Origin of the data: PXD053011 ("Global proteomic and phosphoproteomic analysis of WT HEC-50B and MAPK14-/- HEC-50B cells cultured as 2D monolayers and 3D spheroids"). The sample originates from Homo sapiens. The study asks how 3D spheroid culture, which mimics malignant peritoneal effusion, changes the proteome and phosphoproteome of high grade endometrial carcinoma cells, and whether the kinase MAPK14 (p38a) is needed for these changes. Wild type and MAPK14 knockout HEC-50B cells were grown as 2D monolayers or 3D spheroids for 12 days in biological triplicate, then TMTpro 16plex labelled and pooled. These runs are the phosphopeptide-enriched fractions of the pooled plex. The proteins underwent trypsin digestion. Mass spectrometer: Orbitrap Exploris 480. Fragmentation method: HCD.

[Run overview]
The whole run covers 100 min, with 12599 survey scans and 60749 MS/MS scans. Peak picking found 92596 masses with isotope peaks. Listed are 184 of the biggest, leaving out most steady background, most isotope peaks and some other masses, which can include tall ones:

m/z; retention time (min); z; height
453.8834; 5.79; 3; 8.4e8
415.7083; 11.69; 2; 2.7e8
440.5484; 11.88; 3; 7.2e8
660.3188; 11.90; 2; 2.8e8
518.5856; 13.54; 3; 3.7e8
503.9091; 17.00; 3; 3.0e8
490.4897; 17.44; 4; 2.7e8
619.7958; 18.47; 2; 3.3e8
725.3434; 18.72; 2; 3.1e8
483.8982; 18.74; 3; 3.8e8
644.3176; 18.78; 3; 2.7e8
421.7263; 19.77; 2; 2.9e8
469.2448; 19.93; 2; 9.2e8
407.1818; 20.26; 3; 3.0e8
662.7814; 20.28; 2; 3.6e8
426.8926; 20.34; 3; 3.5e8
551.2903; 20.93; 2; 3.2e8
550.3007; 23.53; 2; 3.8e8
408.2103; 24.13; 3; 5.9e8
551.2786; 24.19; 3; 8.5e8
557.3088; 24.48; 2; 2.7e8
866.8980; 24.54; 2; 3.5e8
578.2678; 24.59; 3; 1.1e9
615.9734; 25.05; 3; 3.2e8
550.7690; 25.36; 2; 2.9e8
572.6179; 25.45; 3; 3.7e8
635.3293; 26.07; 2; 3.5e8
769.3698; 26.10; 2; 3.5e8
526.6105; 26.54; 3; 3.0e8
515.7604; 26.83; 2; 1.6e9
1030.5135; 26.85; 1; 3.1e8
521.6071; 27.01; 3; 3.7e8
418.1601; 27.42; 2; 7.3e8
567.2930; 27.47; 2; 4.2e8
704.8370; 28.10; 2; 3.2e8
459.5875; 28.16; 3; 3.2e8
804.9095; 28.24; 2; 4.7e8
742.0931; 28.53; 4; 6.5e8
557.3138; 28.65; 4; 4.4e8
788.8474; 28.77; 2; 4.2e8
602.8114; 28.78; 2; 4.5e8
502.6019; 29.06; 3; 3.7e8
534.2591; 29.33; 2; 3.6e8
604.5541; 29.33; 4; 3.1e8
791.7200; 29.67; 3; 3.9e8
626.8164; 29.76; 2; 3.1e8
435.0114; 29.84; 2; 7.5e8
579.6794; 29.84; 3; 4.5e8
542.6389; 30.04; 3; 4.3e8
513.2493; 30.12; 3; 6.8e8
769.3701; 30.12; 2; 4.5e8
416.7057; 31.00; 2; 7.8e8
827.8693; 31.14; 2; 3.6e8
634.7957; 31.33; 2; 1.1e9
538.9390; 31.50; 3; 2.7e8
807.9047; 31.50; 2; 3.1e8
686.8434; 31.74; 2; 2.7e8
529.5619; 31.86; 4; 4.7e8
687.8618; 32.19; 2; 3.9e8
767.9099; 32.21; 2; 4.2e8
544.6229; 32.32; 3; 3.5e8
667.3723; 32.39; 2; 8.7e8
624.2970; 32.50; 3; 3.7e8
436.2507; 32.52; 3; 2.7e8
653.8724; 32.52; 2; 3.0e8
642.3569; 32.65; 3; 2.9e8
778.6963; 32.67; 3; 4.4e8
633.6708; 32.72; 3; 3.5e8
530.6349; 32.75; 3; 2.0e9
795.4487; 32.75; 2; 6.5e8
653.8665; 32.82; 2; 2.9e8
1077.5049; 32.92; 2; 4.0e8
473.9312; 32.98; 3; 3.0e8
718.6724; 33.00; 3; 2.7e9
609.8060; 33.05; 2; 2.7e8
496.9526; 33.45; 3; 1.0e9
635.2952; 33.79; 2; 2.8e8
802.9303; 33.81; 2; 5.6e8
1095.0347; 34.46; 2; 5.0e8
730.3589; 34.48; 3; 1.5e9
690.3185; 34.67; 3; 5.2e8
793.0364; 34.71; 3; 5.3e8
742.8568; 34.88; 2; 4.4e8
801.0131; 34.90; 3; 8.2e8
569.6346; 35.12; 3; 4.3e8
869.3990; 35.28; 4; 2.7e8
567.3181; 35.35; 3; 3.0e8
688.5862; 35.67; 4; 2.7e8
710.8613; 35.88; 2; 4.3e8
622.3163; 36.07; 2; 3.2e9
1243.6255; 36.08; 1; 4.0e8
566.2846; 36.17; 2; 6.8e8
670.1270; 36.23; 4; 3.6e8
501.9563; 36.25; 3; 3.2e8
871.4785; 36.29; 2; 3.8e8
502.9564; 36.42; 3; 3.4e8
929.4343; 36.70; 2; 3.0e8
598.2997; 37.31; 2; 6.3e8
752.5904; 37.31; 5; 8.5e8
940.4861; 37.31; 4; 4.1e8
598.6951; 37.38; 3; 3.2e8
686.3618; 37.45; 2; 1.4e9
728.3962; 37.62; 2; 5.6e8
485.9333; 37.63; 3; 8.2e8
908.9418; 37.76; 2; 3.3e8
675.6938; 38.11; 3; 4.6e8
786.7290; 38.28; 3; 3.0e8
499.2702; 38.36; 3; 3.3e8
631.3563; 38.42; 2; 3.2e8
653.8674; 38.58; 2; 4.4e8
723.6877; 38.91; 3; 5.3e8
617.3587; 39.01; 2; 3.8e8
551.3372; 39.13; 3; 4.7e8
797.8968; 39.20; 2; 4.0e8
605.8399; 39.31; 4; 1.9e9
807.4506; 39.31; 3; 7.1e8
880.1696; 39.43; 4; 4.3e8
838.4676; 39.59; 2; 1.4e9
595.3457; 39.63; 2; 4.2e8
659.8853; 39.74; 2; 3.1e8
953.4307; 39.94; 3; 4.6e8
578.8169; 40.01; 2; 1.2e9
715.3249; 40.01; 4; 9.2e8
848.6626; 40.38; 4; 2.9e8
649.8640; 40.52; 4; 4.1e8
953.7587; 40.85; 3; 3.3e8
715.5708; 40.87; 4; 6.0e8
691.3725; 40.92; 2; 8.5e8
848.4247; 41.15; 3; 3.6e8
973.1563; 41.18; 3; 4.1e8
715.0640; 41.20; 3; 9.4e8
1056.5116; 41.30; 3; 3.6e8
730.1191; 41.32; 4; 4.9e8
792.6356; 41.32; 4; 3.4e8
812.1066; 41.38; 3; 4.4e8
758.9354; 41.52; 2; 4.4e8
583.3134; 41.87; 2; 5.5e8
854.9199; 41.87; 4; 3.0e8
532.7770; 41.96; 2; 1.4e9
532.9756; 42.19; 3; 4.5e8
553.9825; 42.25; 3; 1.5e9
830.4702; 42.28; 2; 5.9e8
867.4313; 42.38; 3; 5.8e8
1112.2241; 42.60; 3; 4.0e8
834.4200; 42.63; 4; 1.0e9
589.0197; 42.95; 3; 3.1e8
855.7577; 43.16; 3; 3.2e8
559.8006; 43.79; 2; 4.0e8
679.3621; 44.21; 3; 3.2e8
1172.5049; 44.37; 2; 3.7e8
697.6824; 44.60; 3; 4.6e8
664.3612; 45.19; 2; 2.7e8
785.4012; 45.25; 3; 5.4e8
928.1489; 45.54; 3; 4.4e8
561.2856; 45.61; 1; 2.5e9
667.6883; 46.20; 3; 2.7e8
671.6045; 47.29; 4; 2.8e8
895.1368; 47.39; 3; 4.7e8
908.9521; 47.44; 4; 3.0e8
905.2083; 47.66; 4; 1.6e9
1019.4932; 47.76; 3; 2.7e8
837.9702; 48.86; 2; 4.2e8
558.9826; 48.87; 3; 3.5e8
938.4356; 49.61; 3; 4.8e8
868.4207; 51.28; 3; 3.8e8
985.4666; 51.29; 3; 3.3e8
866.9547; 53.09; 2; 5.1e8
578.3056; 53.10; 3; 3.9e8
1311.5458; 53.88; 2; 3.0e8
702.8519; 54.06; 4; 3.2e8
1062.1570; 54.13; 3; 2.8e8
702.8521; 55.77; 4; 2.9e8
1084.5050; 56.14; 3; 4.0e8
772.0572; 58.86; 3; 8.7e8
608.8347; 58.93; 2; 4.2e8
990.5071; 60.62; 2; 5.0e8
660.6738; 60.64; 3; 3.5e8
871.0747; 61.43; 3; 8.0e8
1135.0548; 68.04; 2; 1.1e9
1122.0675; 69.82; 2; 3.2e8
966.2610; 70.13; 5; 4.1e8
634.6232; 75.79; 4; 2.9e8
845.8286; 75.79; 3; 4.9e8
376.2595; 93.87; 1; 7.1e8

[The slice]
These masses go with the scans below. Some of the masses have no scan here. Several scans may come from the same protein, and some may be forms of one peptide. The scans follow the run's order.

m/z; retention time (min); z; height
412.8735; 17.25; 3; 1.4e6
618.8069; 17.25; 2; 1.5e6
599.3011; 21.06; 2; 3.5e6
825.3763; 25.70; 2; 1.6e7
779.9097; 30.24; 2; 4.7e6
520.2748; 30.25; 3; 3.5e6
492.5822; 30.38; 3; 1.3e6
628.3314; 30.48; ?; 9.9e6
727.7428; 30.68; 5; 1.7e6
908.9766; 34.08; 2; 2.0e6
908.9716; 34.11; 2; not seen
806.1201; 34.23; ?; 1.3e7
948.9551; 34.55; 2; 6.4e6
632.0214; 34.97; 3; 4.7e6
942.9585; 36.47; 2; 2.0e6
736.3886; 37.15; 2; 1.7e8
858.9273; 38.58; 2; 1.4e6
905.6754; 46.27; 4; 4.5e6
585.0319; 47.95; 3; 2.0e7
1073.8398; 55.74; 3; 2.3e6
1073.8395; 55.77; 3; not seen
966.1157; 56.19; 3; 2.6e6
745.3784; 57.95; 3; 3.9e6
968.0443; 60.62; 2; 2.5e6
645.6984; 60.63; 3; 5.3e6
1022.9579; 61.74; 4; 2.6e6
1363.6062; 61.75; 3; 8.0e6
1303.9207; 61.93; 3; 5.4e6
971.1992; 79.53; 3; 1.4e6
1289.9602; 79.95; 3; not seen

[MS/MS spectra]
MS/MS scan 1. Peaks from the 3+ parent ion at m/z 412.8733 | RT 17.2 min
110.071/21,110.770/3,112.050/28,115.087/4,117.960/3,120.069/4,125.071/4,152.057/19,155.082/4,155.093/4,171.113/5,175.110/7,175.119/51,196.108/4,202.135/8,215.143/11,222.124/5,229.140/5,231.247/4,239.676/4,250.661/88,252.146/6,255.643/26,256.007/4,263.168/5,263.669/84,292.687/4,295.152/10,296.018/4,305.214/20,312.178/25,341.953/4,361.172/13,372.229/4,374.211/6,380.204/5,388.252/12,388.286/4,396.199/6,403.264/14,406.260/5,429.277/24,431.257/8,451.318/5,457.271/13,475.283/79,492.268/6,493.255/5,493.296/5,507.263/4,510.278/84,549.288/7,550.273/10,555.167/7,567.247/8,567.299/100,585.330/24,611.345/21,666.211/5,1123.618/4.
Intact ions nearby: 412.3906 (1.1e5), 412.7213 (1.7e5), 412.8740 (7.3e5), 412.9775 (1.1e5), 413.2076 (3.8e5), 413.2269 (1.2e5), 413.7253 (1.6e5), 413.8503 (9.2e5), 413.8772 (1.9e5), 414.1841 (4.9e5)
Peak annotations: 175.119 y_1 +R; 312.178 y_2 +H; 510.278 y_4 +PT; 255.643 y_4^2; 567.299 y_5 +G; 222.124 y_6^3 +P; 406.260 b_1 +[TMTpro]-T; 295.152 y_2-NH3; 396.199 y_3-NH3; 492.268 y_4-H2O; 493.255 y_4-NH3; 549.288 y_5-H2O; 550.273 y_5-NH3; 475.283 b_2-H3PO4; 155.082 internal PG; 110.071 H immonium; 305.214 tag ion
Peptide call: [TMTpro]-TS[Phospho]PGPTHR (fairly confident)
From: KN motif and ankyrin repeat domain-containing protein 1 (KANK1, Q14678)

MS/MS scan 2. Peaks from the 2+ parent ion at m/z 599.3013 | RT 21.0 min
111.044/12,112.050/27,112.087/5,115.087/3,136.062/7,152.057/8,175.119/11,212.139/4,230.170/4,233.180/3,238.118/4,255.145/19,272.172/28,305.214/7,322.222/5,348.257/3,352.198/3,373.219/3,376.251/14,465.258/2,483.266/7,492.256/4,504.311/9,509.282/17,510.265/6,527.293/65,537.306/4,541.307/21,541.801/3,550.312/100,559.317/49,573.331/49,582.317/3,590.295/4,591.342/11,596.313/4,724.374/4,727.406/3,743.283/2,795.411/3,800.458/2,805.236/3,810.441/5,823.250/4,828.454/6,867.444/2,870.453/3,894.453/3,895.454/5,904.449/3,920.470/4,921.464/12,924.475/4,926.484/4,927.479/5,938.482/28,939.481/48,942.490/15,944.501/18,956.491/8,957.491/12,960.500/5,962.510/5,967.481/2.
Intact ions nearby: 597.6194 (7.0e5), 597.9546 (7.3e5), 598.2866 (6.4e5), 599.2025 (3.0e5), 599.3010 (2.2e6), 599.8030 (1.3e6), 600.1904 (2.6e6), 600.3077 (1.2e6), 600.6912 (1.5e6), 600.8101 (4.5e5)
Peak annotations: 175.119 y_1 +R; 272.172 y_2 +P; 373.219 y_3 +T; 527.293 y_5 +PG; 376.251 b_1 +[TMTpro]-A; 504.311 b_2 +Q; 255.145 y_2-NH3; 509.282 y_5-H2O; 510.265 y_5-NH3; 596.313 y_6-H3PO4; 724.374 y_7-H3PO4; 573.331 b_3-H3PO4; 727.406 b_5-H3PO4; 828.454 b_6-H3PO4; 348.257 a_1; 550.312 p-H3PO4^2; 590.295 p-H2O^2; 112.087 R-NH3 immonium; 305.214 tag ion
Peptide call: [TMTpro]-AQS[Phospho]PGTPR (confident)
From: KN motif and ankyrin repeat domain-containing protein 1 (KANK1, Q14678)

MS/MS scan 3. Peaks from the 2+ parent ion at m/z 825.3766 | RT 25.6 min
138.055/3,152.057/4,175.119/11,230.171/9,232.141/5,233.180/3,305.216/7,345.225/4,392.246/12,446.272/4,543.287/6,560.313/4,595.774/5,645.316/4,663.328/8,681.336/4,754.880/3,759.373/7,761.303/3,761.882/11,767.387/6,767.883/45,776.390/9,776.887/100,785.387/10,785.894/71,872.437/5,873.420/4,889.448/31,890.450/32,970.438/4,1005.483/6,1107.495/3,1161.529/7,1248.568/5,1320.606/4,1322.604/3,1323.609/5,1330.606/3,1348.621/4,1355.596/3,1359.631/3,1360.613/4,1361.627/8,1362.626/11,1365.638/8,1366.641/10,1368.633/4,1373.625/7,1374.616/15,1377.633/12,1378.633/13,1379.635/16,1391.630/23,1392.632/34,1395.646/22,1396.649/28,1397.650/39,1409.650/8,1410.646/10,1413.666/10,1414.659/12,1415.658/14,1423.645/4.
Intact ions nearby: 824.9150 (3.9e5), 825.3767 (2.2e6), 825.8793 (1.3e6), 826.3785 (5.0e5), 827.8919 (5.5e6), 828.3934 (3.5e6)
Peak annotations: 175.119 y_1 +R; 232.141 y_2 +G; 345.225 y_3 +L; 446.272 y_4 +T; 560.313 y_5 +N; 889.448 y_8 +NNT; 392.246 b_1 +[TMTpro]-S; 761.303 b_4 +SS[Phospho]D; 543.287 y_5-NH3; 663.328 b_4-H3PO4; 776.390 p-H3PO4^2; 305.216 tag ion; 890.450 y_8 13C
Peptide call: [TMTpro]-SSS[Phospho]DNNTNTLGR (tentative); else [TMTpro]-SS[Phospho]SDNNTNTLGR (doubtful)
From: E3 ubiquitin-protein ligase HECTD1 (HECTD1, Q9ULT8)

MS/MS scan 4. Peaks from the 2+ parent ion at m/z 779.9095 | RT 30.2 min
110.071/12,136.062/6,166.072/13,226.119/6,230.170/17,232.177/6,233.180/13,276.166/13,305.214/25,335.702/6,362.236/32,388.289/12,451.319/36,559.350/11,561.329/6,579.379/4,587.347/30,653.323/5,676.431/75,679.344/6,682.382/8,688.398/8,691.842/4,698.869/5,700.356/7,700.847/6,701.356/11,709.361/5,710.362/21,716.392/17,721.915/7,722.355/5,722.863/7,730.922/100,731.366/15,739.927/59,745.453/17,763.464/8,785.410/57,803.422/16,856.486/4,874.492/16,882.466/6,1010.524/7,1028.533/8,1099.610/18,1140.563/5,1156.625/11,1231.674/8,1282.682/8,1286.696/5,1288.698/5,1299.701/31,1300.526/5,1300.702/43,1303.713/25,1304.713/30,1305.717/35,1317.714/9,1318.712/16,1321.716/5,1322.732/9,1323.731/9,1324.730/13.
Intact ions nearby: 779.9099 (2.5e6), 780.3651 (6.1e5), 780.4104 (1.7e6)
Peak annotations: 451.319 y_1 +K[TMTpro]; 579.379 y_2 +Q; 676.431 y_3 +P; 362.236 b_1 +[TMTpro]-G; 587.347 b_3 +PQ; 716.392 b_4 +E; 745.453 y_4-H3PO4; 874.492 y_5-H3PO4; 1099.610 y_7-H3PO4; 785.410 b_5-H3PO4; 882.466 b_6-H3PO4; 1010.524 b_7-H3PO4; 559.350 a_3; 688.398 a_4; 730.922 p-H3PO4^2; 226.119 internal PQ; 305.214 tag ion
Peptide call: [TMTpro]-GPQES[Phospho]PQK[TMTpro] (confident)
From: Serine/threonine-protein kinase 11-interacting protein (STK11IP, Q8N1F8)

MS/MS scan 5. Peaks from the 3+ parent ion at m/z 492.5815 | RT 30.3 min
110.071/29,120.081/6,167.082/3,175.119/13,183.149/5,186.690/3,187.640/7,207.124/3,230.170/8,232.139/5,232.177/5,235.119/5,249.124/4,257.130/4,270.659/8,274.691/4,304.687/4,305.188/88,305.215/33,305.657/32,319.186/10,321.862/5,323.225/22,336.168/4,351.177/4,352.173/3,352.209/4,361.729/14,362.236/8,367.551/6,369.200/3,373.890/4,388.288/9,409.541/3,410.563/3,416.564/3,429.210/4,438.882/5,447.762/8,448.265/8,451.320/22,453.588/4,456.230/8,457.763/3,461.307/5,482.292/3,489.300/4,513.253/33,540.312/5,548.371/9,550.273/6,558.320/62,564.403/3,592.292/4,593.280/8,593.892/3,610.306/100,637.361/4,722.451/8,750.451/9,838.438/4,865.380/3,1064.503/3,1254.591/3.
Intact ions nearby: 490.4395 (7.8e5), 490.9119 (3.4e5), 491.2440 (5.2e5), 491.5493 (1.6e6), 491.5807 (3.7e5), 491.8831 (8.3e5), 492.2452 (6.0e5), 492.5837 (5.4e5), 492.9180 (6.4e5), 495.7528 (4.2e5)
Peak annotations: 175.119 y_1 +R; 232.139 y_2 +G; 369.200 y_3 +H; 456.230 y_4 +S; 513.253 y_5 +G; 257.130 y_5^2; 610.306 y_6 +P; 305.657 y_6^2; 489.300 b_2 +[TMTpro]-PS; 352.173 y_3-NH3; 592.292 y_6-H2O; 593.280 y_6-NH3; 558.320 b_3-H3PO4; 461.307 a_2; 110.071 H immonium; 305.215 tag ion
Peptide call: [TMTpro]-PSS[Phospho]PLPGSHGR (confident)
From: RING finger protein 214 (RNF214, Q8ND24)

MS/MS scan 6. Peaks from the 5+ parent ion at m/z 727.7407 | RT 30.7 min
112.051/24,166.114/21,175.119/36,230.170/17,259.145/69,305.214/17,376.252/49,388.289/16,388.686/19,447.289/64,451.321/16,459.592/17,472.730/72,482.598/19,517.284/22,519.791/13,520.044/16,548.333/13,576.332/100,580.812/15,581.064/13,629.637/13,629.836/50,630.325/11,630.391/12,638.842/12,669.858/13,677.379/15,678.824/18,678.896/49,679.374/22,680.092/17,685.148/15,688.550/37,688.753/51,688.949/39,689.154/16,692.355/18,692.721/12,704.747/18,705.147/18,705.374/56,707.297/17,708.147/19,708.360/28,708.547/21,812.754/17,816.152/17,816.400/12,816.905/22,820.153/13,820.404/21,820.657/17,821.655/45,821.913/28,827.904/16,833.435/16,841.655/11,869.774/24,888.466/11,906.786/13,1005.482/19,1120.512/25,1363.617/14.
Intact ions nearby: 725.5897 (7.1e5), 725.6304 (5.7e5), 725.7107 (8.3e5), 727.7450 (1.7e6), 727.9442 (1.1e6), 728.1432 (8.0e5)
Peak annotations: 175.119 y_1 +R; 166.114 y_2^2 +R; 517.284 y_4 +GE; 259.145 y_4^2; 388.686 y_7^2 +GSD; 472.730 y_9^2 +PA; 459.592 y_10^3 +K[TMTpro]; 376.252 b_1 +[TMTpro]-A; 447.289 b_2 +A; 576.332 b_3 +E; 705.374 b_4 +E; 833.435 b_5 +Q; 1005.482 b_7 +GD; 1120.512 b_8 +D; 816.400 b_5-NH3; 548.333 a_3; 677.379 a_4; 708.147 p-H3PO4^5; 305.214 tag ion
Peptide call: [TMTpro]-AAEEQGDDQDS[Phospho]EK[TMTpro]S[Phospho]K[TMTpro]PAGSDGERR (fairly confident)
From: Heterogeneous nuclear ribonucleoprotein U-like protein 2 (HNRNPUL2, Q1KMD3)

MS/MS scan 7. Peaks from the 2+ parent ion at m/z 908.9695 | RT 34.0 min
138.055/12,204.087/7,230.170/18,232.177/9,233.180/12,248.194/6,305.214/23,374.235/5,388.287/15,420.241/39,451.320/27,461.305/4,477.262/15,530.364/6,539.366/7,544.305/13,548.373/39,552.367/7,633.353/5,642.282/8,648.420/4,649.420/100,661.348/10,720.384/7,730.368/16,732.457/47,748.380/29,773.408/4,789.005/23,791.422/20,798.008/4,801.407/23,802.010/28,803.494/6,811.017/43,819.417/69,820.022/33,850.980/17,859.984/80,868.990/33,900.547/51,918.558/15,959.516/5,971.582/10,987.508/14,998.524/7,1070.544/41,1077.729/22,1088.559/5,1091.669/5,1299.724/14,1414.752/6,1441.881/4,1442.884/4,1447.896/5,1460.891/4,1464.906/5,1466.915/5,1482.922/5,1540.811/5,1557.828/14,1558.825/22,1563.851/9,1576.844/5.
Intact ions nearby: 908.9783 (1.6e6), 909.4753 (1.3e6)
Peak annotations: 451.320 y_1 +K[TMTpro]; 552.367 y_2 +T; 649.420 y_3 +P; 998.524 y_6 +PAT[Phospho]; 420.241 b_1 +[TMTpro]-D; 477.262 b_2 +G; 661.348 b_4 +PS; 748.380 b_5 +S; 819.417 b_6 +A; 987.508 b_8 +PA; 732.457 y_4-H3PO4; 803.494 y_5-H3PO4; 900.547 y_6-H3PO4; 971.582 y_7-H3PO4; 1299.724 y_11-H3PO4; 730.368 b_5-H2O; 801.407 b_6-H2O; 1070.544 b_9-H3PO4; 633.353 a_4; 720.384 a_5; 791.422 a_6; 959.516 a_8; 859.984 p-H3PO4^2; 305.214 tag ion
Peptide call: [TMTpro]-DGPSSAPAT[Phospho]PTK[TMTpro] (confident)
From: Deubiquitinating protein VCPIP1 (VCPIP1, Q96JH7)

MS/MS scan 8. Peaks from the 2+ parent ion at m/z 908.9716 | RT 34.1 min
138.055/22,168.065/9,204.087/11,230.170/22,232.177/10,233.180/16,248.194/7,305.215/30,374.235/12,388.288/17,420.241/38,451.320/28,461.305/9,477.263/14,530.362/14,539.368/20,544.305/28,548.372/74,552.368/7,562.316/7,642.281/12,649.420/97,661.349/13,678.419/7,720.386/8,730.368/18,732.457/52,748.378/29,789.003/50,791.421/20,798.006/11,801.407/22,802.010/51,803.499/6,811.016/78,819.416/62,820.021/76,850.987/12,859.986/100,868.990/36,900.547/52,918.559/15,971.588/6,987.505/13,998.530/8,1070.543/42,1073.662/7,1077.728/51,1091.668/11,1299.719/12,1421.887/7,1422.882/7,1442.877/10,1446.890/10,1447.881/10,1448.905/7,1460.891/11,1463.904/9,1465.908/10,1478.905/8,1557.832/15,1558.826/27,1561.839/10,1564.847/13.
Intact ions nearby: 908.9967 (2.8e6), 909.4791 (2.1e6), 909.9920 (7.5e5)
Same precursor as scan 7 and at about the same time. Recurring here: that scan's b_4, b_5, b_6, b_8, y_1, y_2, y_3 and y_6.
Peak annotations: 451.320 y_1 +K[TMTpro]; 552.368 y_2 +T; 649.420 y_3 +P; 998.530 y_6 +PAT[Phospho]; 420.241 b_1 +[TMTpro]-D; 477.263 b_2 +G; 661.349 b_4 +PS; 748.378 b_5 +S; 819.416 b_6 +A; 987.505 b_8 +PA; 732.457 y_4-H3PO4; 803.499 y_5-H3PO4; 900.547 y_6-H3PO4; 971.588 y_7-H3PO4; 1299.719 y_11-H3PO4; 730.368 b_5-H2O; 801.407 b_6-H2O; 1070.543 b_9-H3PO4; 720.386 a_5; 791.421 a_6; 859.986 p-H3PO4^2; 305.215 tag ion
Peptide call: [TMTpro]-DGPSSAPAT[Phospho]PTK[TMTpro] (confident)
From: Deubiquitinating protein VCPIP1 (VCPIP1, Q96JH7)

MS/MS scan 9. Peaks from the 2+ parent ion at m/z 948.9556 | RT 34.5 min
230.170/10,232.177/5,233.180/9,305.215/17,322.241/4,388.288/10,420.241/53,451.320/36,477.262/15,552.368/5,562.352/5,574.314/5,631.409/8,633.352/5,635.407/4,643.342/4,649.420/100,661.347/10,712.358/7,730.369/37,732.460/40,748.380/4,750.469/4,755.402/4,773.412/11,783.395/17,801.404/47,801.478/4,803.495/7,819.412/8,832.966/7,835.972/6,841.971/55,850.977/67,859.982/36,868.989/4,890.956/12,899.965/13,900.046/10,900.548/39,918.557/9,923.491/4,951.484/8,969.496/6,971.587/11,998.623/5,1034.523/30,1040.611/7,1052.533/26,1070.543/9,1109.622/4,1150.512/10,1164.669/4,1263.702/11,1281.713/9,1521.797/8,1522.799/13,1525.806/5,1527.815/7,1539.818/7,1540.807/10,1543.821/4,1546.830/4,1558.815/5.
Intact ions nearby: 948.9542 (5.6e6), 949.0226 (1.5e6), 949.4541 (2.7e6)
Relative to scan 8, the neutral mass is about 79.97 Da heavier. Recurring here: scan 8's b_1, b_2, b_4, y_1, y_2 and y_3.
Peak annotations: 451.320 y_1 +K[TMTpro]; 552.368 y_2 +T; 649.420 y_3 +P; 420.241 b_1 +[TMTpro]-D; 477.262 b_2 +G; 574.314 b_3 +P; 661.347 b_4 +S; 631.409 y_3-H2O; 732.460 y_4-H3PO4; 803.495 y_5-H3PO4; 900.548 y_6-H3PO4; 971.587 y_7-H3PO4; 1052.533 y_7-NH3; 643.342 b_4-H2O; 730.369 b_5-H3PO4; 801.404 b_6-H3PO4; 969.496 b_8-H3PO4; 1150.512 b_9-H3PO4; 633.352 a_4; 899.965 p-H3PO4^2; 305.215 tag ion
Peptide call: [TMTpro]-DGPSS[Phospho]APAT[Phospho]PTK[TMTpro] (fairly confident)
From: Deubiquitinating protein VCPIP1 (VCPIP1, Q96JH7)

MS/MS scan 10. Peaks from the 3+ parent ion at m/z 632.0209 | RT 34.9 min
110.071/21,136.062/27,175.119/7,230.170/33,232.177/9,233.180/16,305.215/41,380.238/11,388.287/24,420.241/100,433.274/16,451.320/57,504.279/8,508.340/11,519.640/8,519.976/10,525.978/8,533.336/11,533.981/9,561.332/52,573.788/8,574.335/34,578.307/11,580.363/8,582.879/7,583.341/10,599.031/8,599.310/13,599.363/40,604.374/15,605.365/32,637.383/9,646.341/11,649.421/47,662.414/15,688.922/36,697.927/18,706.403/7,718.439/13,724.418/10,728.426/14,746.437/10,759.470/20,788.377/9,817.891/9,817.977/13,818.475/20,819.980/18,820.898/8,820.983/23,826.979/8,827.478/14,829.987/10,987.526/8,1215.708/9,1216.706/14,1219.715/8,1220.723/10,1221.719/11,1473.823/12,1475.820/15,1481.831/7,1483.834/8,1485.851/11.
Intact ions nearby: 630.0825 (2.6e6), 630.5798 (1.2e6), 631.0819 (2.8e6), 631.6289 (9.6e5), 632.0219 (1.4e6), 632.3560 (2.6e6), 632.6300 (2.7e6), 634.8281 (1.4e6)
Peak annotations: 451.320 y_1 +K[TMTpro]; 649.421 y_3 +PT; 420.241 b_1 +[TMTpro]-D; 646.341 b_3 +PE; 718.439 y_4-H3PO4; 688.922 y_7-H3PO4^2; 574.335 b_5-H3PO4^2; 599.363 p-H3PO4^3; 305.215 tag ion
Peptide call: [TMTpro]-DPEK[TMTpro]S[Phospho]PTK[TMTpro] (leaning)
From: Probable E3 ubiquitin-protein ligase HECTD4 (HECTD4, Q9Y4D8), if the peptide is right

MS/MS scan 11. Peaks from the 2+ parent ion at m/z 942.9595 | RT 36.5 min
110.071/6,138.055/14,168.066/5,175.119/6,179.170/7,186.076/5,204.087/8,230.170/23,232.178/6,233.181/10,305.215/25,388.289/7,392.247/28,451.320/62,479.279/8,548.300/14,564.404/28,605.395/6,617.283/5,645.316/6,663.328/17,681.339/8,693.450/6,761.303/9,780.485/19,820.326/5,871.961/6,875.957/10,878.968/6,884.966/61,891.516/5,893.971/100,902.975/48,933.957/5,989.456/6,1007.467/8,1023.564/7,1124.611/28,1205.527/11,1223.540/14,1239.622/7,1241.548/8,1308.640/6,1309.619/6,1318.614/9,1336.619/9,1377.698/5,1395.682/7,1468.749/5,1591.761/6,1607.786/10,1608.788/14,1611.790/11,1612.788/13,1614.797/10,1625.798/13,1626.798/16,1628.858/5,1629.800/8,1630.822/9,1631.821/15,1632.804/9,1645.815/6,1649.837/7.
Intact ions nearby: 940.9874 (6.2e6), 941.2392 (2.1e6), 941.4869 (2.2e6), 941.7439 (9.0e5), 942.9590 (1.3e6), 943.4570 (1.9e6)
Peak annotations: 451.320 y_1 +K[TMTpro]; 564.404 y_2 +I; 693.450 y_3 +E; 780.485 y_4 +S; 1023.564 y_6 +NE; 1124.611 y_7 +T; 392.247 b_1 +[TMTpro]-S; 479.279 b_2 +S; 761.303 b_4 +S[Phospho]D; 891.516 y_5-H2O; 1395.682 y_10-H3PO4; 548.300 b_3-H3PO4; 663.328 b_4-H3PO4; 1007.467 b_7-H3PO4; 1223.540 b_9-H3PO4; 1336.619 b_10-H3PO4; 893.971 p-H3PO4^2; 933.957 p-H2O^2; 305.215 tag ion
Peptide call: [TMTpro]-SSS[Phospho]DTNESEIK[TMTpro] (confident)
From: Ribonucleoside-diphosphate reductase subunit M2 B (RRM2B, Q7LG56)

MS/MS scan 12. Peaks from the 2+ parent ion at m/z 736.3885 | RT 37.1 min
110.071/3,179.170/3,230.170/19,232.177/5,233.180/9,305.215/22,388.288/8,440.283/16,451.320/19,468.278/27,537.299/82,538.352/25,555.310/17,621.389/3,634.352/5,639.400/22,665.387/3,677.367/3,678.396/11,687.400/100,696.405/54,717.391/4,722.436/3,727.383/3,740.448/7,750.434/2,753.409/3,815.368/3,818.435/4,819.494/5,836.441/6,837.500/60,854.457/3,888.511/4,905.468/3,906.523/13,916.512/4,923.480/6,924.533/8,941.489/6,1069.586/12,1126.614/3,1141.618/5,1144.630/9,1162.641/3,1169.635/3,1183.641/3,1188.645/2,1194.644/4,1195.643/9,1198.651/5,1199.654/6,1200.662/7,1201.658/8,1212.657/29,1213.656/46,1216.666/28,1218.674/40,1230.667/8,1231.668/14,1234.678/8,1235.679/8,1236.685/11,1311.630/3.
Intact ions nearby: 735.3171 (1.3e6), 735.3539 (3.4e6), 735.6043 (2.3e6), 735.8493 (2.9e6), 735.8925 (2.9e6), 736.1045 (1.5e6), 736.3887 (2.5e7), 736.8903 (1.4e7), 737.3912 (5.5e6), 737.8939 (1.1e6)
Peak annotations: 451.320 y_1 +K[TMTpro]; 538.352 y_2 +S; 639.400 y_3 +T; 740.448 y_4 +T; 837.500 y_5 +P; 468.278 b_1 +[TMTpro]-Y; 621.389 y_3-H2O; 722.436 y_4-H2O; 819.494 y_5-H2O; 906.523 y_6-H3PO4; 537.299 b_2-H3PO4; 634.352 b_3-H3PO4; 815.368 b_4-H2O; 836.441 b_5-H3PO4; 923.480 b_6-H3PO4; 440.283 a_1; 687.400 p-H3PO4^2; 727.383 p-H2O^2; 305.215 tag ion
Peptide call: [TMTpro]-YS[Phospho]PTTSK[TMTpro] (confident)
From: Deubiquitinating protein VCPIP1 (VCPIP1, Q96JH7)

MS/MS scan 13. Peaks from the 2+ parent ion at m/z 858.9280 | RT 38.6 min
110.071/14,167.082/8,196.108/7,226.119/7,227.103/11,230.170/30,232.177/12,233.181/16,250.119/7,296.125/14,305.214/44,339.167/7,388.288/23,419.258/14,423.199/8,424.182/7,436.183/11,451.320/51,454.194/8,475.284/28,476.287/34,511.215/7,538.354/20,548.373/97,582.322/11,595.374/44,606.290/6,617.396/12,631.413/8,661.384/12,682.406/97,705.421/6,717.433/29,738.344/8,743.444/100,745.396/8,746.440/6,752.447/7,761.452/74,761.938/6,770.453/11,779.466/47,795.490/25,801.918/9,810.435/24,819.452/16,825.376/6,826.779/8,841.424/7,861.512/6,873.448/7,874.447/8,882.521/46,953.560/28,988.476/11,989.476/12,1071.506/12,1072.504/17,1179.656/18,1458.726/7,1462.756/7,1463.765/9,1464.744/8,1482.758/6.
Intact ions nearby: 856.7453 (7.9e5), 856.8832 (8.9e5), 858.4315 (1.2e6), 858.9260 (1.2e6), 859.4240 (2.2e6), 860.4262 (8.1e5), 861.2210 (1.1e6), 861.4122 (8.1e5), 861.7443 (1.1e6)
Peak annotations: 451.320 y_1 +K[TMTpro]; 548.373 y_2 +P; 419.258 b_1 +[TMTpro]-N; 582.322 b_2 +Y; 745.396 b_3 +Y; 873.448 b_4 +Q; 988.476 b_5 +D; 631.413 y_3-H3PO4; 746.440 y_4-H3PO4; 1071.506 b_6-H3PO4; 305.214 tag ion; 989.476 b_5 13C
Peptide call: [TMTpro]-NYYQDT[Phospho]PK[TMTpro] (confident)
From: Nucleolar protein 16 (NOP16, Q9Y3C1)

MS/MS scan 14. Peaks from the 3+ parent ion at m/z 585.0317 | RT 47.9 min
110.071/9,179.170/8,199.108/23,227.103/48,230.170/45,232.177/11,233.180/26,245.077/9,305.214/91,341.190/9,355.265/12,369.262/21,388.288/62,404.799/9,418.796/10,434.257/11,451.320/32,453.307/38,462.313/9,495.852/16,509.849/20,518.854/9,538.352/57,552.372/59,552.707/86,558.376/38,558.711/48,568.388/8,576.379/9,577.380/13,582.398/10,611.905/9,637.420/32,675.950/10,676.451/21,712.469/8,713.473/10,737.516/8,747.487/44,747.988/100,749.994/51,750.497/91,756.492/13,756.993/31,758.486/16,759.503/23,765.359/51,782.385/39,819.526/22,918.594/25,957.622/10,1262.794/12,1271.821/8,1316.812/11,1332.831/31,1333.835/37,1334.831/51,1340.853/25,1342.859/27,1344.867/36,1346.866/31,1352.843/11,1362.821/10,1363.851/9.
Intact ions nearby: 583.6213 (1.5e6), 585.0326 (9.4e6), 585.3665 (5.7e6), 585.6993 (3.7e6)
Peak annotations: 451.320 y_1 +K[TMTpro]; 538.352 y_2 +S; 637.420 y_3 +V; 737.516 b_1 +[TMTpro]-K[TMTpro]; 369.262 b_1^2; 418.796 b_2^2 +V; 819.526 y_5-H3PO4; 918.594 y_6-H3PO4; 453.307 b_3-H3PO4^2; 509.849 b_4-H3PO4^2; 552.372 p-H3PO4^3; 305.214 tag ion; 552.707 p-H3PO4^3 13C
Peptide call: [TMTpro]-K[TMTpro]VS[Phospho]IVSK[TMTpro] (leaning)
From: Rho GTPase-activating protein 35 (ARHGAP35, Q9NRY4), if the peptide is right

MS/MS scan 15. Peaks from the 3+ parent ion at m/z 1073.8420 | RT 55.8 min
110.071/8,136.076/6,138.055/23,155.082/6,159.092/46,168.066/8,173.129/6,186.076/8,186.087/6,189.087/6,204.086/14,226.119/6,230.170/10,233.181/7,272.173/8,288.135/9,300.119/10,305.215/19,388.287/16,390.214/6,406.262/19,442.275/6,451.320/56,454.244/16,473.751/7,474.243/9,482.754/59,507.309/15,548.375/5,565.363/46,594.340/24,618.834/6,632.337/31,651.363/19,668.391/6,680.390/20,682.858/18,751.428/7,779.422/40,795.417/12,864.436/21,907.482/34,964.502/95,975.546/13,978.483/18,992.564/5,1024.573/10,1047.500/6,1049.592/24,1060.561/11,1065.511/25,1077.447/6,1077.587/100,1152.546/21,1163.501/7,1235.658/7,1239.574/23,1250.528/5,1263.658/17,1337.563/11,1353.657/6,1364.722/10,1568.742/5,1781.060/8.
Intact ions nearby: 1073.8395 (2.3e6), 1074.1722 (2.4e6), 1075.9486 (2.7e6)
Peak annotations: 451.320 y_1 +K[TMTpro]; 565.363 y_2 +N; 680.390 y_3 +D; 795.417 y_4 +D; 1163.501 y_7 +SNS[Phospho]; 1250.528 y_8 +S; 1337.563 y_9 +S; 406.262 b_1 +[TMTpro]-T; 507.309 b_2 +T; 594.340 b_3 +S; 651.363 b_4 +G; 779.422 b_5 +Q; 907.482 b_6 +Q; 964.502 b_7 +G; 1077.587 b_8 +I; 1263.658 b_9 +W; 1364.722 b_10 +T; 864.436 y_5-H3PO4; 978.483 y_6-H3PO4; 1065.511 y_7-H3PO4; 1152.546 y_8-H3PO4; 1239.574 y_9-H3PO4; 1568.742 y_12-H3PO4; 1060.561 b_8-NH3; 751.428 a_5; 1049.592 a_8; 186.087 internal GQ; 189.087 internal TS; 288.135 internal WT; 159.092 W immonium; 305.215 tag ion
Peptide call: [TMTpro]-TTSGQQGIWTSTESLSSSNS[Phospho]DDNK[TMTpro] at M+1 (confident)
From: KN motif and ankyrin repeat domain-containing protein 1 (KANK1, Q14678)

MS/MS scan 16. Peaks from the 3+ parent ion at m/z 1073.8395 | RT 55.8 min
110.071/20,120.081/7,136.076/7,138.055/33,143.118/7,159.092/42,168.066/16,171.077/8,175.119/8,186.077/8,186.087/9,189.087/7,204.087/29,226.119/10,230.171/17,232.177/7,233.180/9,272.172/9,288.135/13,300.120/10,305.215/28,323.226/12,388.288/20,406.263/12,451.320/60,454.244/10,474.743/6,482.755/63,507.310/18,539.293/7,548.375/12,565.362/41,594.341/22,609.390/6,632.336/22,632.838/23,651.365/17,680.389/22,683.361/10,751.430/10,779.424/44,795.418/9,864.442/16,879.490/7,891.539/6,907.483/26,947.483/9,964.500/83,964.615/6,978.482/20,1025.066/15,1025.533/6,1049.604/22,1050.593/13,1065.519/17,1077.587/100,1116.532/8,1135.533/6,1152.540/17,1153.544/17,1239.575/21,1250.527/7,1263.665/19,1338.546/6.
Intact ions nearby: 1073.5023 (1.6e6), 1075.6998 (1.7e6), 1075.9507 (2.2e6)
Peak annotations: 451.320 y_1 +K[TMTpro]; 565.362 y_2 +N; 680.389 y_3 +D; 795.418 y_4 +D; 1250.527 y_8; 406.263 b_1 +[TMTpro]-T; 507.310 b_2 +T; 594.341 b_3 +S; 651.365 b_4 +G; 779.424 b_5 +Q; 907.483 b_6 +Q; 964.500 b_7 +G; 1077.587 b_8 +I; 1263.665 b_9 +W; 864.442 y_5-H3PO4; 978.482 y_6-H3PO4; 1065.519 y_7-H3PO4; 1152.540 y_8-H3PO4; 1239.575 y_9-H3PO4; 947.483 b_7-NH3; 751.430 a_5; 879.490 a_6; 171.077 internal TS-H2O; 186.087 internal GQ; 189.087 internal TS; 288.135 internal WT; 159.092 W immonium; 305.215 tag ion; 1153.544 y_8-H3PO4 13C
Peptide call: [TMTpro]-TTSGQQGIWTSTESLSSSNS[Phospho]DDNK[TMTpro] at M+1 (confident)
From: KN motif and ankyrin repeat domain-containing protein 1 (KANK1, Q14678)

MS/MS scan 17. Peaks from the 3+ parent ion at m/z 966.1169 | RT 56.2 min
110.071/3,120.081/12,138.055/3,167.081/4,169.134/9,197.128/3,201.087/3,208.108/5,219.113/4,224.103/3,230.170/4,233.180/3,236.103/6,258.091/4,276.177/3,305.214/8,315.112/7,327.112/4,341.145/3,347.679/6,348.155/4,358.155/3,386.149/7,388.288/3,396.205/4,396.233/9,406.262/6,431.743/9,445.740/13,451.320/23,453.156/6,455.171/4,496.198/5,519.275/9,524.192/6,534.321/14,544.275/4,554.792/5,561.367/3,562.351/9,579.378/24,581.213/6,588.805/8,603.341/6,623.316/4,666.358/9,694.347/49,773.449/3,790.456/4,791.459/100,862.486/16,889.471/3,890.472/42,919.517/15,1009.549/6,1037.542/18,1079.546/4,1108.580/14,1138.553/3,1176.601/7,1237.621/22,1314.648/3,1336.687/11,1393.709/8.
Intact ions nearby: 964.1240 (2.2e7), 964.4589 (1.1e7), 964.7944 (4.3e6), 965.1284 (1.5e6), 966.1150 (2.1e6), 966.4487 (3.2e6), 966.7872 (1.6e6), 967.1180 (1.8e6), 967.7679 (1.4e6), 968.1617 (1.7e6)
Peak annotations: 451.320 y_1 +K[TMTpro]; 579.378 y_2 +Q; 791.459 y_4 +PD; 396.233 y_4^2; 919.517 y_6 +GA; 1079.546 y_7 +C[Carbamidomethyl]; 1176.601 y_8 +P; 588.805 y_8^2; 406.262 b_1 +[TMTpro]-T; 534.321 b_2 +Q; 694.347 b_3 +C[Carbamidomethyl]; 890.472 b_5 +PV; 1037.542 b_6 +F; 1108.580 b_7 +A; 1237.621 b_8 +E; 1336.687 b_9 +V; 1393.709 b_10 +G; 561.367 y_2-H2O; 562.351 y_2-NH3; 773.449 y_4-H2O; 623.316 y_9-H3PO4^2; 666.358 a_3; 1009.549 a_6; 169.134 internal PV-CO; 197.128 internal PV; 201.087 internal AE; 219.113 internal FA; 258.091 internal C[Carbamidomethyl]P; 315.112 internal PC[Carbamidomethyl]G; 341.145 internal PDQ; 348.155 internal FAE; 386.149 internal QC[Carbamidomethyl]P; 544.275 internal PVFAE; 120.081 F immonium; 305.214 tag ion
Peptide call: [TMTpro]-TQC[Carbamidomethyl]PVFAEVGC[Carbamidomethyl]S[Phospho]PC[Carbamidomethyl]GAPDQK[TMTpro] (confident)
From: Probable E3 ubiquitin-protein ligase HECTD4 (HECTD4, Q9Y4D8)

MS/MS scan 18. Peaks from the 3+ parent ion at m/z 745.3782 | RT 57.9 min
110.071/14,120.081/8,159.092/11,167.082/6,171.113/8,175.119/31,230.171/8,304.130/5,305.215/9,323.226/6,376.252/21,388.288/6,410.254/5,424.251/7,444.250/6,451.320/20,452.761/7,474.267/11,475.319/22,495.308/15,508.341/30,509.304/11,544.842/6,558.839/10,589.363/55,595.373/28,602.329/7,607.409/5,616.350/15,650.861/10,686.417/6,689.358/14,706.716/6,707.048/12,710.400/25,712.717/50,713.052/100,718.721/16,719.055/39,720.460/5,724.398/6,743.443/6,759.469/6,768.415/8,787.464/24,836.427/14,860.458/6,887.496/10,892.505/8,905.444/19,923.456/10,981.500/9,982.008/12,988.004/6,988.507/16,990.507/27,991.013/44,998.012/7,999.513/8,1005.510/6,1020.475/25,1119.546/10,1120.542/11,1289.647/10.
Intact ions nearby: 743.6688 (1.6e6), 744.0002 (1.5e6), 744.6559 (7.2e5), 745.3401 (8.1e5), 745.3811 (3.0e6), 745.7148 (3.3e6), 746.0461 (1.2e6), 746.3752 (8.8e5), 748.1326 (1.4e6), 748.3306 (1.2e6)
Peak annotations: 175.119 y_1 +R; 474.267 y_4 +GLE; 602.329 y_5 +Q; 689.358 y_6 +S; 836.427 y_7 +F; 424.251 b_5^2; 452.761 b_6^2 +G; 509.304 b_7^2 +L; 558.839 b_8^2 +V; 616.350 b_9^2 +D; 905.444 y_8-H3PO4; 1020.475 y_9-H3PO4; 1119.546 y_10-H3PO4; 1289.647 y_12-H3PO4; 887.496 b_6-NH3; 444.250 b_6-NH3^2; 650.861 b_10-H3PO4^2; 724.398 b_11-H3PO4^2; 860.458 b_14-H3PO4^2; 712.717 p-H3PO4^3; 120.081 F immonium; 305.215 tag ion; 713.052 p-H3PO4^3 13C; 1120.542 y_10-H3PO4 13C
Peptide call: [TMTpro]-RVGTEGLVDS[Phospho]FSQGLER (confident)
From: Serine/threonine-protein phosphatase 6 regulatory subunit 2 (PPP6R2, O75170)

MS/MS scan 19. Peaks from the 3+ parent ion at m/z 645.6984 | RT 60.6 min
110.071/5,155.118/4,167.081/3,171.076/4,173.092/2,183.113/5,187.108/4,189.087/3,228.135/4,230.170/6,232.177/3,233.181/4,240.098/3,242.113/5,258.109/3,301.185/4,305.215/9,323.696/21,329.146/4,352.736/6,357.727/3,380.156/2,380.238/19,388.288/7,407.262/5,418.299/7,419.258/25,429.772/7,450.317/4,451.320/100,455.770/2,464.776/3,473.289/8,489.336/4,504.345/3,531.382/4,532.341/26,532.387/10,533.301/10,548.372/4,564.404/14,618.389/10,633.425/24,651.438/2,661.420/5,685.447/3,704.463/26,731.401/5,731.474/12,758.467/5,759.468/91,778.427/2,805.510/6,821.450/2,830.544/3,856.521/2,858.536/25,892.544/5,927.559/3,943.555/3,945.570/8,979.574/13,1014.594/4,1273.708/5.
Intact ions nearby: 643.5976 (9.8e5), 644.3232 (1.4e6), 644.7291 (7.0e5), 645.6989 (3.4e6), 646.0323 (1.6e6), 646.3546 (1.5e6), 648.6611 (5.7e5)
Peak annotations: 451.320 y_1 +K[TMTpro]; 564.404 y_2 +I; 731.401 y_3 +S[Phospho]; 419.258 b_1 +[TMTpro]-N; 532.341 b_2 +L; 759.468 b_4 +NL; 858.536 b_5 +V; 945.570 b_6 +S; 633.425 y_3-H3PO4; 704.463 y_4-H3PO4; 352.736 y_4-H3PO4^2; 805.510 y_5-H3PO4; 892.544 y_6-H3PO4; 979.574 y_7-H3PO4; 927.559 b_6-H2O; 1014.594 b_7-H2O; 1273.708 b_10-H3PO4; 504.345 a_2; 618.389 a_3; 731.474 a_4; 830.544 a_5; 171.076 internal ST-H2O; 173.092 internal TA; 187.108 internal VS; 189.087 internal ST; 228.135 internal LN; 305.215 tag ion
Peptide call: [TMTpro]-NLNLVSSTAS[Phospho]IK[TMTpro] (confident)
From: Rho GTPase-activating protein 35 (ARHGAP35, Q9NRY4)

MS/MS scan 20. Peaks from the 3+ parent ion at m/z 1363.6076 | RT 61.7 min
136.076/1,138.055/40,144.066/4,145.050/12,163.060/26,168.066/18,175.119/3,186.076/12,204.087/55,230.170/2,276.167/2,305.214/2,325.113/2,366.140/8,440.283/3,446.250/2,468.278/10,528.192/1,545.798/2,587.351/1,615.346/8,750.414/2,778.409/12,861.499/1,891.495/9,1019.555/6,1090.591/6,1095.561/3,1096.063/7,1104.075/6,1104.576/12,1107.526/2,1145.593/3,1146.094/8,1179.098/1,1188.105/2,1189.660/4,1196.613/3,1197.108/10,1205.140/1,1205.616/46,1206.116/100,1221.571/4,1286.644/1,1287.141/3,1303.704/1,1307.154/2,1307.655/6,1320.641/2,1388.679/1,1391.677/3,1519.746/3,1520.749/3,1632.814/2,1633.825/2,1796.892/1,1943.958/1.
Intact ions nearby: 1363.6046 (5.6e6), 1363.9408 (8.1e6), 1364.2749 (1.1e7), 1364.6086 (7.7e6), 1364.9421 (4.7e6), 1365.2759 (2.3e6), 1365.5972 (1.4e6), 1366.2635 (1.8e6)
Peak annotations: 175.119 y_1 +R; 276.167 y_2 +T; 468.278 b_1 +[TMTpro]-Y; 615.346 b_2 +F; 778.409 b_3 +Y; 891.495 b_4 +L; 1019.555 b_5 +Q; 1090.591 b_6 +A; 1189.660 b_7 +V; 1303.704 b_8 +N; 440.283 a_1; 587.351 a_2; 750.414 a_3; 138.055 HexNAc fragment; 144.066 HexNAc fragment; 168.066 HexNAc-2H2O; 186.076 HexNAc-H2O; 204.087 HexNAc; 366.140 HexHexNAc; 528.192 Hex2HexNAc; 1104.075 Y0^2; 1205.616 Y1^2; 1307.154 Y2^2; 136.076 Y immonium; 305.214 tag ion; 1104.576 Y0^2 13C; 1206.116 Y1^2 13C; 1307.655 Y2^2 13C
Peptide call: [TMTpro]-YFYLQAVNSEGQNLTR plus an N-glycan near 1882 Da; its composition is open (fairly confident)
From: Protein O-glucosyltransferase 3 (POGLUT3, Q7Z4H8)

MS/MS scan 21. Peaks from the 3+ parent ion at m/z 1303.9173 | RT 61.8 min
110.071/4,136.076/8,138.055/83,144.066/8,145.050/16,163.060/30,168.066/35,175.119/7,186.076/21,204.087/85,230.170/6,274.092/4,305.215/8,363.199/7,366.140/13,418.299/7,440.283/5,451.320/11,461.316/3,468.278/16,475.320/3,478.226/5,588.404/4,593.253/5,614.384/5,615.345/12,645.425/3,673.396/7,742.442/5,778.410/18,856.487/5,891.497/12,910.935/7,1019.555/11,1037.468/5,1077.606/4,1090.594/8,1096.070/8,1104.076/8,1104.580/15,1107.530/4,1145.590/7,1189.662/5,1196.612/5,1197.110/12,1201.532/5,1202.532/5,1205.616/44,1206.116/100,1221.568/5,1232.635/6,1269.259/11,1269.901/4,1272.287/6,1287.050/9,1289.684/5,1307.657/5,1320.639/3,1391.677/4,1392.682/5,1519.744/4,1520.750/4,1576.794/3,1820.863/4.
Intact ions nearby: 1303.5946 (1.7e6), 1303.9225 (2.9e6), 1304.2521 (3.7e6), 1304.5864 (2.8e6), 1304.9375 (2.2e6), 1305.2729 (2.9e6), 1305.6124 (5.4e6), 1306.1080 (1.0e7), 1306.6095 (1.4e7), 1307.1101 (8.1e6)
Peak annotations: 175.119 y_1 +R; 468.278 b_1 +[TMTpro]-Y; 615.345 b_2 +F; 778.410 b_3 +Y; 891.497 b_4 +L; 1019.555 b_5 +Q; 1090.594 b_6 +A; 1189.662 b_7 +V; 1576.794 b_11; 440.283 a_1; 138.055 HexNAc fragment; 144.066 HexNAc fragment; 168.066 HexNAc-2H2O; 186.076 HexNAc-H2O; 204.087 HexNAc; 366.140 HexHexNAc; 1104.076 Y0^2; 1205.616 Y1^2; 136.076 Y immonium; 305.215 tag ion; 1104.580 Y0^2 13C; 1206.116 Y1^2 13C
Peptide call: [TMTpro]-YFYLQAVNSEGQN[Glycan:HexNAc2Hex8]LTR (fairly confident)
From: Protein O-glucosyltransferase 3 (POGLUT3, Q7Z4H8)

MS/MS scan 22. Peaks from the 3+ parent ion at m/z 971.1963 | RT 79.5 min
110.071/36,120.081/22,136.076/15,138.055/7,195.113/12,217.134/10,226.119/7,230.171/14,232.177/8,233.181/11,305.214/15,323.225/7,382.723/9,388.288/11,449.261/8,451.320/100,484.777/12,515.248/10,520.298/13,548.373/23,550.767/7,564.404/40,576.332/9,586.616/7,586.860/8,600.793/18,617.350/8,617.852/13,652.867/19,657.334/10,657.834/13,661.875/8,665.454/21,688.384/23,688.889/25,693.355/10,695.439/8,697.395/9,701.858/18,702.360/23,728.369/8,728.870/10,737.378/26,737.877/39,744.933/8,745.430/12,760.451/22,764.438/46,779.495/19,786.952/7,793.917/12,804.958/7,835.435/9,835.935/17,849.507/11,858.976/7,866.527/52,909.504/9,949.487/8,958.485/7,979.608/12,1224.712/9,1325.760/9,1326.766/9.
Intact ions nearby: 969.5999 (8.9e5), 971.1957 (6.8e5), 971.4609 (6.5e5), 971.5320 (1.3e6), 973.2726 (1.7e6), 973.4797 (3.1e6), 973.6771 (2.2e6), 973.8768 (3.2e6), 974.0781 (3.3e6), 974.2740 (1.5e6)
Peak annotations: 451.320 y_1 +K[TMTpro]; 564.404 y_2 +L; 665.454 y_3 +T; 779.495 y_4 +N; 866.527 y_5 +S; 979.608 y_6 +I; 1224.712 y_9 +GST; 1325.760 y_10 +T; 701.858 b_10^2; 737.378 b_11^2 +A; 793.917 b_12^2 +L; 849.507 y_5-NH3; 764.438 b_4-H3PO4; 382.723 b_4-H3PO4^2; 600.793 b_8-H2O^2; 617.350 b_9-H3PO4^2; 657.334 b_9-H2O^2; 652.867 b_10-H3PO4^2; 688.384 b_11-H3PO4^2; 728.369 b_11-H2O^2; 744.933 b_12-H3PO4^2; 835.435 b_13-H2O^2; 835.935 b_13-NH3^2; 958.485 b_16-NH3^2; 136.076 Y immonium; 305.214 tag ion; 657.834 b_9-H2O^2 13C; 688.889 b_11-H3PO4^2 13C; 702.360 b_10^2 13C; 728.870 b_11-H2O^2 13C; 737.877 b_11^2 13C; 745.430 b_12-H3PO4^2 13C; 1326.766 y_10 13C
Peptide call: [TMTpro]-YRAS[Phospho]PSATLAALTGSTISNTLK[TMTpro] (fairly confident)
From: Probable E3 ubiquitin-protein ligase HECTD4 (HECTD4, Q9Y4D8)

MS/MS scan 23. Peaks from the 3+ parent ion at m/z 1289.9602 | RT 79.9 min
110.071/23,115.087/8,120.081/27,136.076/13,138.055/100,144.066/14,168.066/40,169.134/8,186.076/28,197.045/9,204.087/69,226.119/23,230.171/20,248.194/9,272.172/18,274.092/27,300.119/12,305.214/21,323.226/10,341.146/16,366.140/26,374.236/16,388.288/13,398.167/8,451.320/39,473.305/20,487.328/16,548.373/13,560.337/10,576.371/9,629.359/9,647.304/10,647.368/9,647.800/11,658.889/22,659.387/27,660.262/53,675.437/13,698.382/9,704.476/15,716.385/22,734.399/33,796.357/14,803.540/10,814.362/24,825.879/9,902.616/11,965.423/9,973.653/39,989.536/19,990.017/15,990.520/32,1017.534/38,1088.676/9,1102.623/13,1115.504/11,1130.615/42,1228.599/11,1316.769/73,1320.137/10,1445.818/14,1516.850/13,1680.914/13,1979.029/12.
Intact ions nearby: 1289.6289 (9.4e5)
Peak annotations: 272.172 y_2 +PR; 704.476 y_3 +K[TMTpro]; 803.540 y_4 +V; 902.616 y_5 +V; 973.653 y_6 +A; 487.328 y_6^2; 1088.676 y_7 +D; 1316.769 y_9 +PM; 658.889 y_9^2; 1445.818 y_10 +E; 1516.850 y_11 +A; 1979.029 y_15; 990.017 y_15^2; 1115.504 b_7; 1228.599 b_8 +L; 473.305 b_2-H3PO4; 560.337 b_3-H3PO4; 647.368 b_4-H3PO4; 734.399 b_5-H3PO4; 814.362 b_5-H2O; 1017.534 b_7-H3PO4; 1130.615 b_8-H3PO4; 300.119 internal DPS; 341.146 internal PQD; 398.167 internal PQDG; 660.262 internal PQDGFD; 120.081 F immonium; 136.076 Y immonium; 305.214 tag ion; 659.387 y_9^2 13C; 990.520 y_15^2 13C
Peptide call: [TMTpro]-S[Phospho]VSSSPWLPQDGFDPSDYAEPMDAVVK[TMTpro]PR at M+2 (leaning); else [TMTpro]-SVS[Phospho]SSPWLPQDGFDPSDYAEPMDAVVK[TMTpro]PR at M+2 (doubtful); else [TMTpro]-SVSSS[Phospho]PWLPQDGFDPSDYAEPMDAVVK[TMTpro]PR at M+2 (doubtful)
From: Rho GTPase-activating protein 35 (ARHGAP35, Q9NRY4)

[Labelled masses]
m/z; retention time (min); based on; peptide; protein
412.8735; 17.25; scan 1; [TMTpro]-TS[Phospho]PGPTHR; KANK1
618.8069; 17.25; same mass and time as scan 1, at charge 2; [TMTpro]-TS[Phospho]PGPTHR; KANK1
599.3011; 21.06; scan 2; [TMTpro]-AQS[Phospho]PGTPR; KANK1
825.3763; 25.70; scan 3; [TMTpro]-SSS[Phospho]DNNTNTLGR (site uncertain); HECTD1
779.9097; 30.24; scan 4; [TMTpro]-GPQES[Phospho]PQK[TMTpro]; STK11IP
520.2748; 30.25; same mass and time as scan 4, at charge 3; [TMTpro]-GPQES[Phospho]PQK[TMTpro]; STK11IP
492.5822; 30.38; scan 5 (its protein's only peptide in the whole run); [TMTpro]-PSS[Phospho]PLPGSHGR; RNF214 (rests on one peptide)
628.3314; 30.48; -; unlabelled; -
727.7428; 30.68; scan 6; [TMTpro]-AAEEQGDDQDS[Phospho]EK[TMTpro]S[Phospho]K[TMTpro]PAGSDGERR; HNRNPUL2
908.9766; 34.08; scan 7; [TMTpro]-DGPSSAPAT[Phospho]PTK[TMTpro]; VCPIP1
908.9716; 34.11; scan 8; [TMTpro]-DGPSSAPAT[Phospho]PTK[TMTpro]; VCPIP1
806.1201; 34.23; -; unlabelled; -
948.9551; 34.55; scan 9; [TMTpro]-DGPSS[Phospho]APAT[Phospho]PTK[TMTpro]; VCPIP1
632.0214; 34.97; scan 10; [TMTpro]-DPEK[TMTpro]S[Phospho]PTK[TMTpro] (uncertain); HECTD4, if the peptide is right
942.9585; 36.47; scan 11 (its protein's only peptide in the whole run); [TMTpro]-SSS[Phospho]DTNESEIK[TMTpro]; RRM2B (rests on one peptide)
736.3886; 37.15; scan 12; [TMTpro]-YS[Phospho]PTTSK[TMTpro]; VCPIP1
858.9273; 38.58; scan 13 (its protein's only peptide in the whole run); [TMTpro]-NYYQDT[Phospho]PK[TMTpro]; NOP16 (rests on one peptide)
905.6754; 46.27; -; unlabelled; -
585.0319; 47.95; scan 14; [TMTpro]-K[TMTpro]VS[Phospho]IVSK[TMTpro] (uncertain); ARHGAP35, if the peptide is right
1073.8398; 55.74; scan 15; [TMTpro]-TTSGQQGIWTSTESLSSSNS[Phospho]DDNK[TMTpro] at M+1; KANK1
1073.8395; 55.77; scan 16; [TMTpro]-TTSGQQGIWTSTESLSSSNS[Phospho]DDNK[TMTpro] at M+1; KANK1
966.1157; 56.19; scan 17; [TMTpro]-TQC[Carbamidomethyl]PVFAEVGC[Carbamidomethyl]S[Phospho]PC[Carbamidomethyl]GAPDQK[TMTpro]; HECTD4
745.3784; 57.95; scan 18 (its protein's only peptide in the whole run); [TMTpro]-RVGTEGLVDS[Phospho]FSQGLER; PPP6R2 (rests on one peptide)
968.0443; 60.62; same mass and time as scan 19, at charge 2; [TMTpro]-NLNLVSSTAS[Phospho]IK[TMTpro]; ARHGAP35
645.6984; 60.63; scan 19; [TMTpro]-NLNLVSSTAS[Phospho]IK[TMTpro]; ARHGAP35
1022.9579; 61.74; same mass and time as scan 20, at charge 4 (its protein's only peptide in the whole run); [TMTpro]-YFYLQAVNSEGQNLTR carrying about 1882 Da of N-glycan of unsettled composition; POGLUT3 (rests on one peptide)
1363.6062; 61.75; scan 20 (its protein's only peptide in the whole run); [TMTpro]-YFYLQAVNSEGQNLTR carrying about 1882 Da of N-glycan of unsettled composition; POGLUT3 (rests on one peptide)
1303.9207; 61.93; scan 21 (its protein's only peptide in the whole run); [TMTpro]-YFYLQAVNSEGQN[Glycan:HexNAc2Hex8]LTR; POGLUT3 (rests on one peptide)
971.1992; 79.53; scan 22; [TMTpro]-YRAS[Phospho]PSATLAALTGSTISNTLK[TMTpro]; HECTD4
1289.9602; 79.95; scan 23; [TMTpro]-S[Phospho]VSSSPWLPQDGFDPSDYAEPMDAVVK[TMTpro]PR at M+2 (site uncertain); ARHGAP35

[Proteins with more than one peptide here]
- Scans 1, 2, 15 and 16: 3 peptides of KN motif and ankyrin repeat domain-containing protein 1 (KANK1, Q14678). These scans cover residues 78-101, 1329-1336 and 1341-1348 of its 1352 residues.
- Scans 7, 8, 9 and 12: 2 peptides of Deubiquitinating protein VCPIP1 (VCPIP1, Q96JH7). These scans cover residues 753-764 and 767-773 of its 1222 residues.
- Scans 17 and 22: 2 peptides of Probable E3 ubiquitin-protein ligase HECTD4 (HECTD4, Q9Y4D8). These scans cover residues 90-111 and 584-603 of its 3996 residues. Scan 10 may belong here too.
- Scans 19 and 23: 2 peptides of Rho GTPase-activating protein 35 (ARHGAP35, Q9NRY4). These scans cover residues 764-775 and 1070-1098 of its 1499 residues. Scan 14 may belong here too.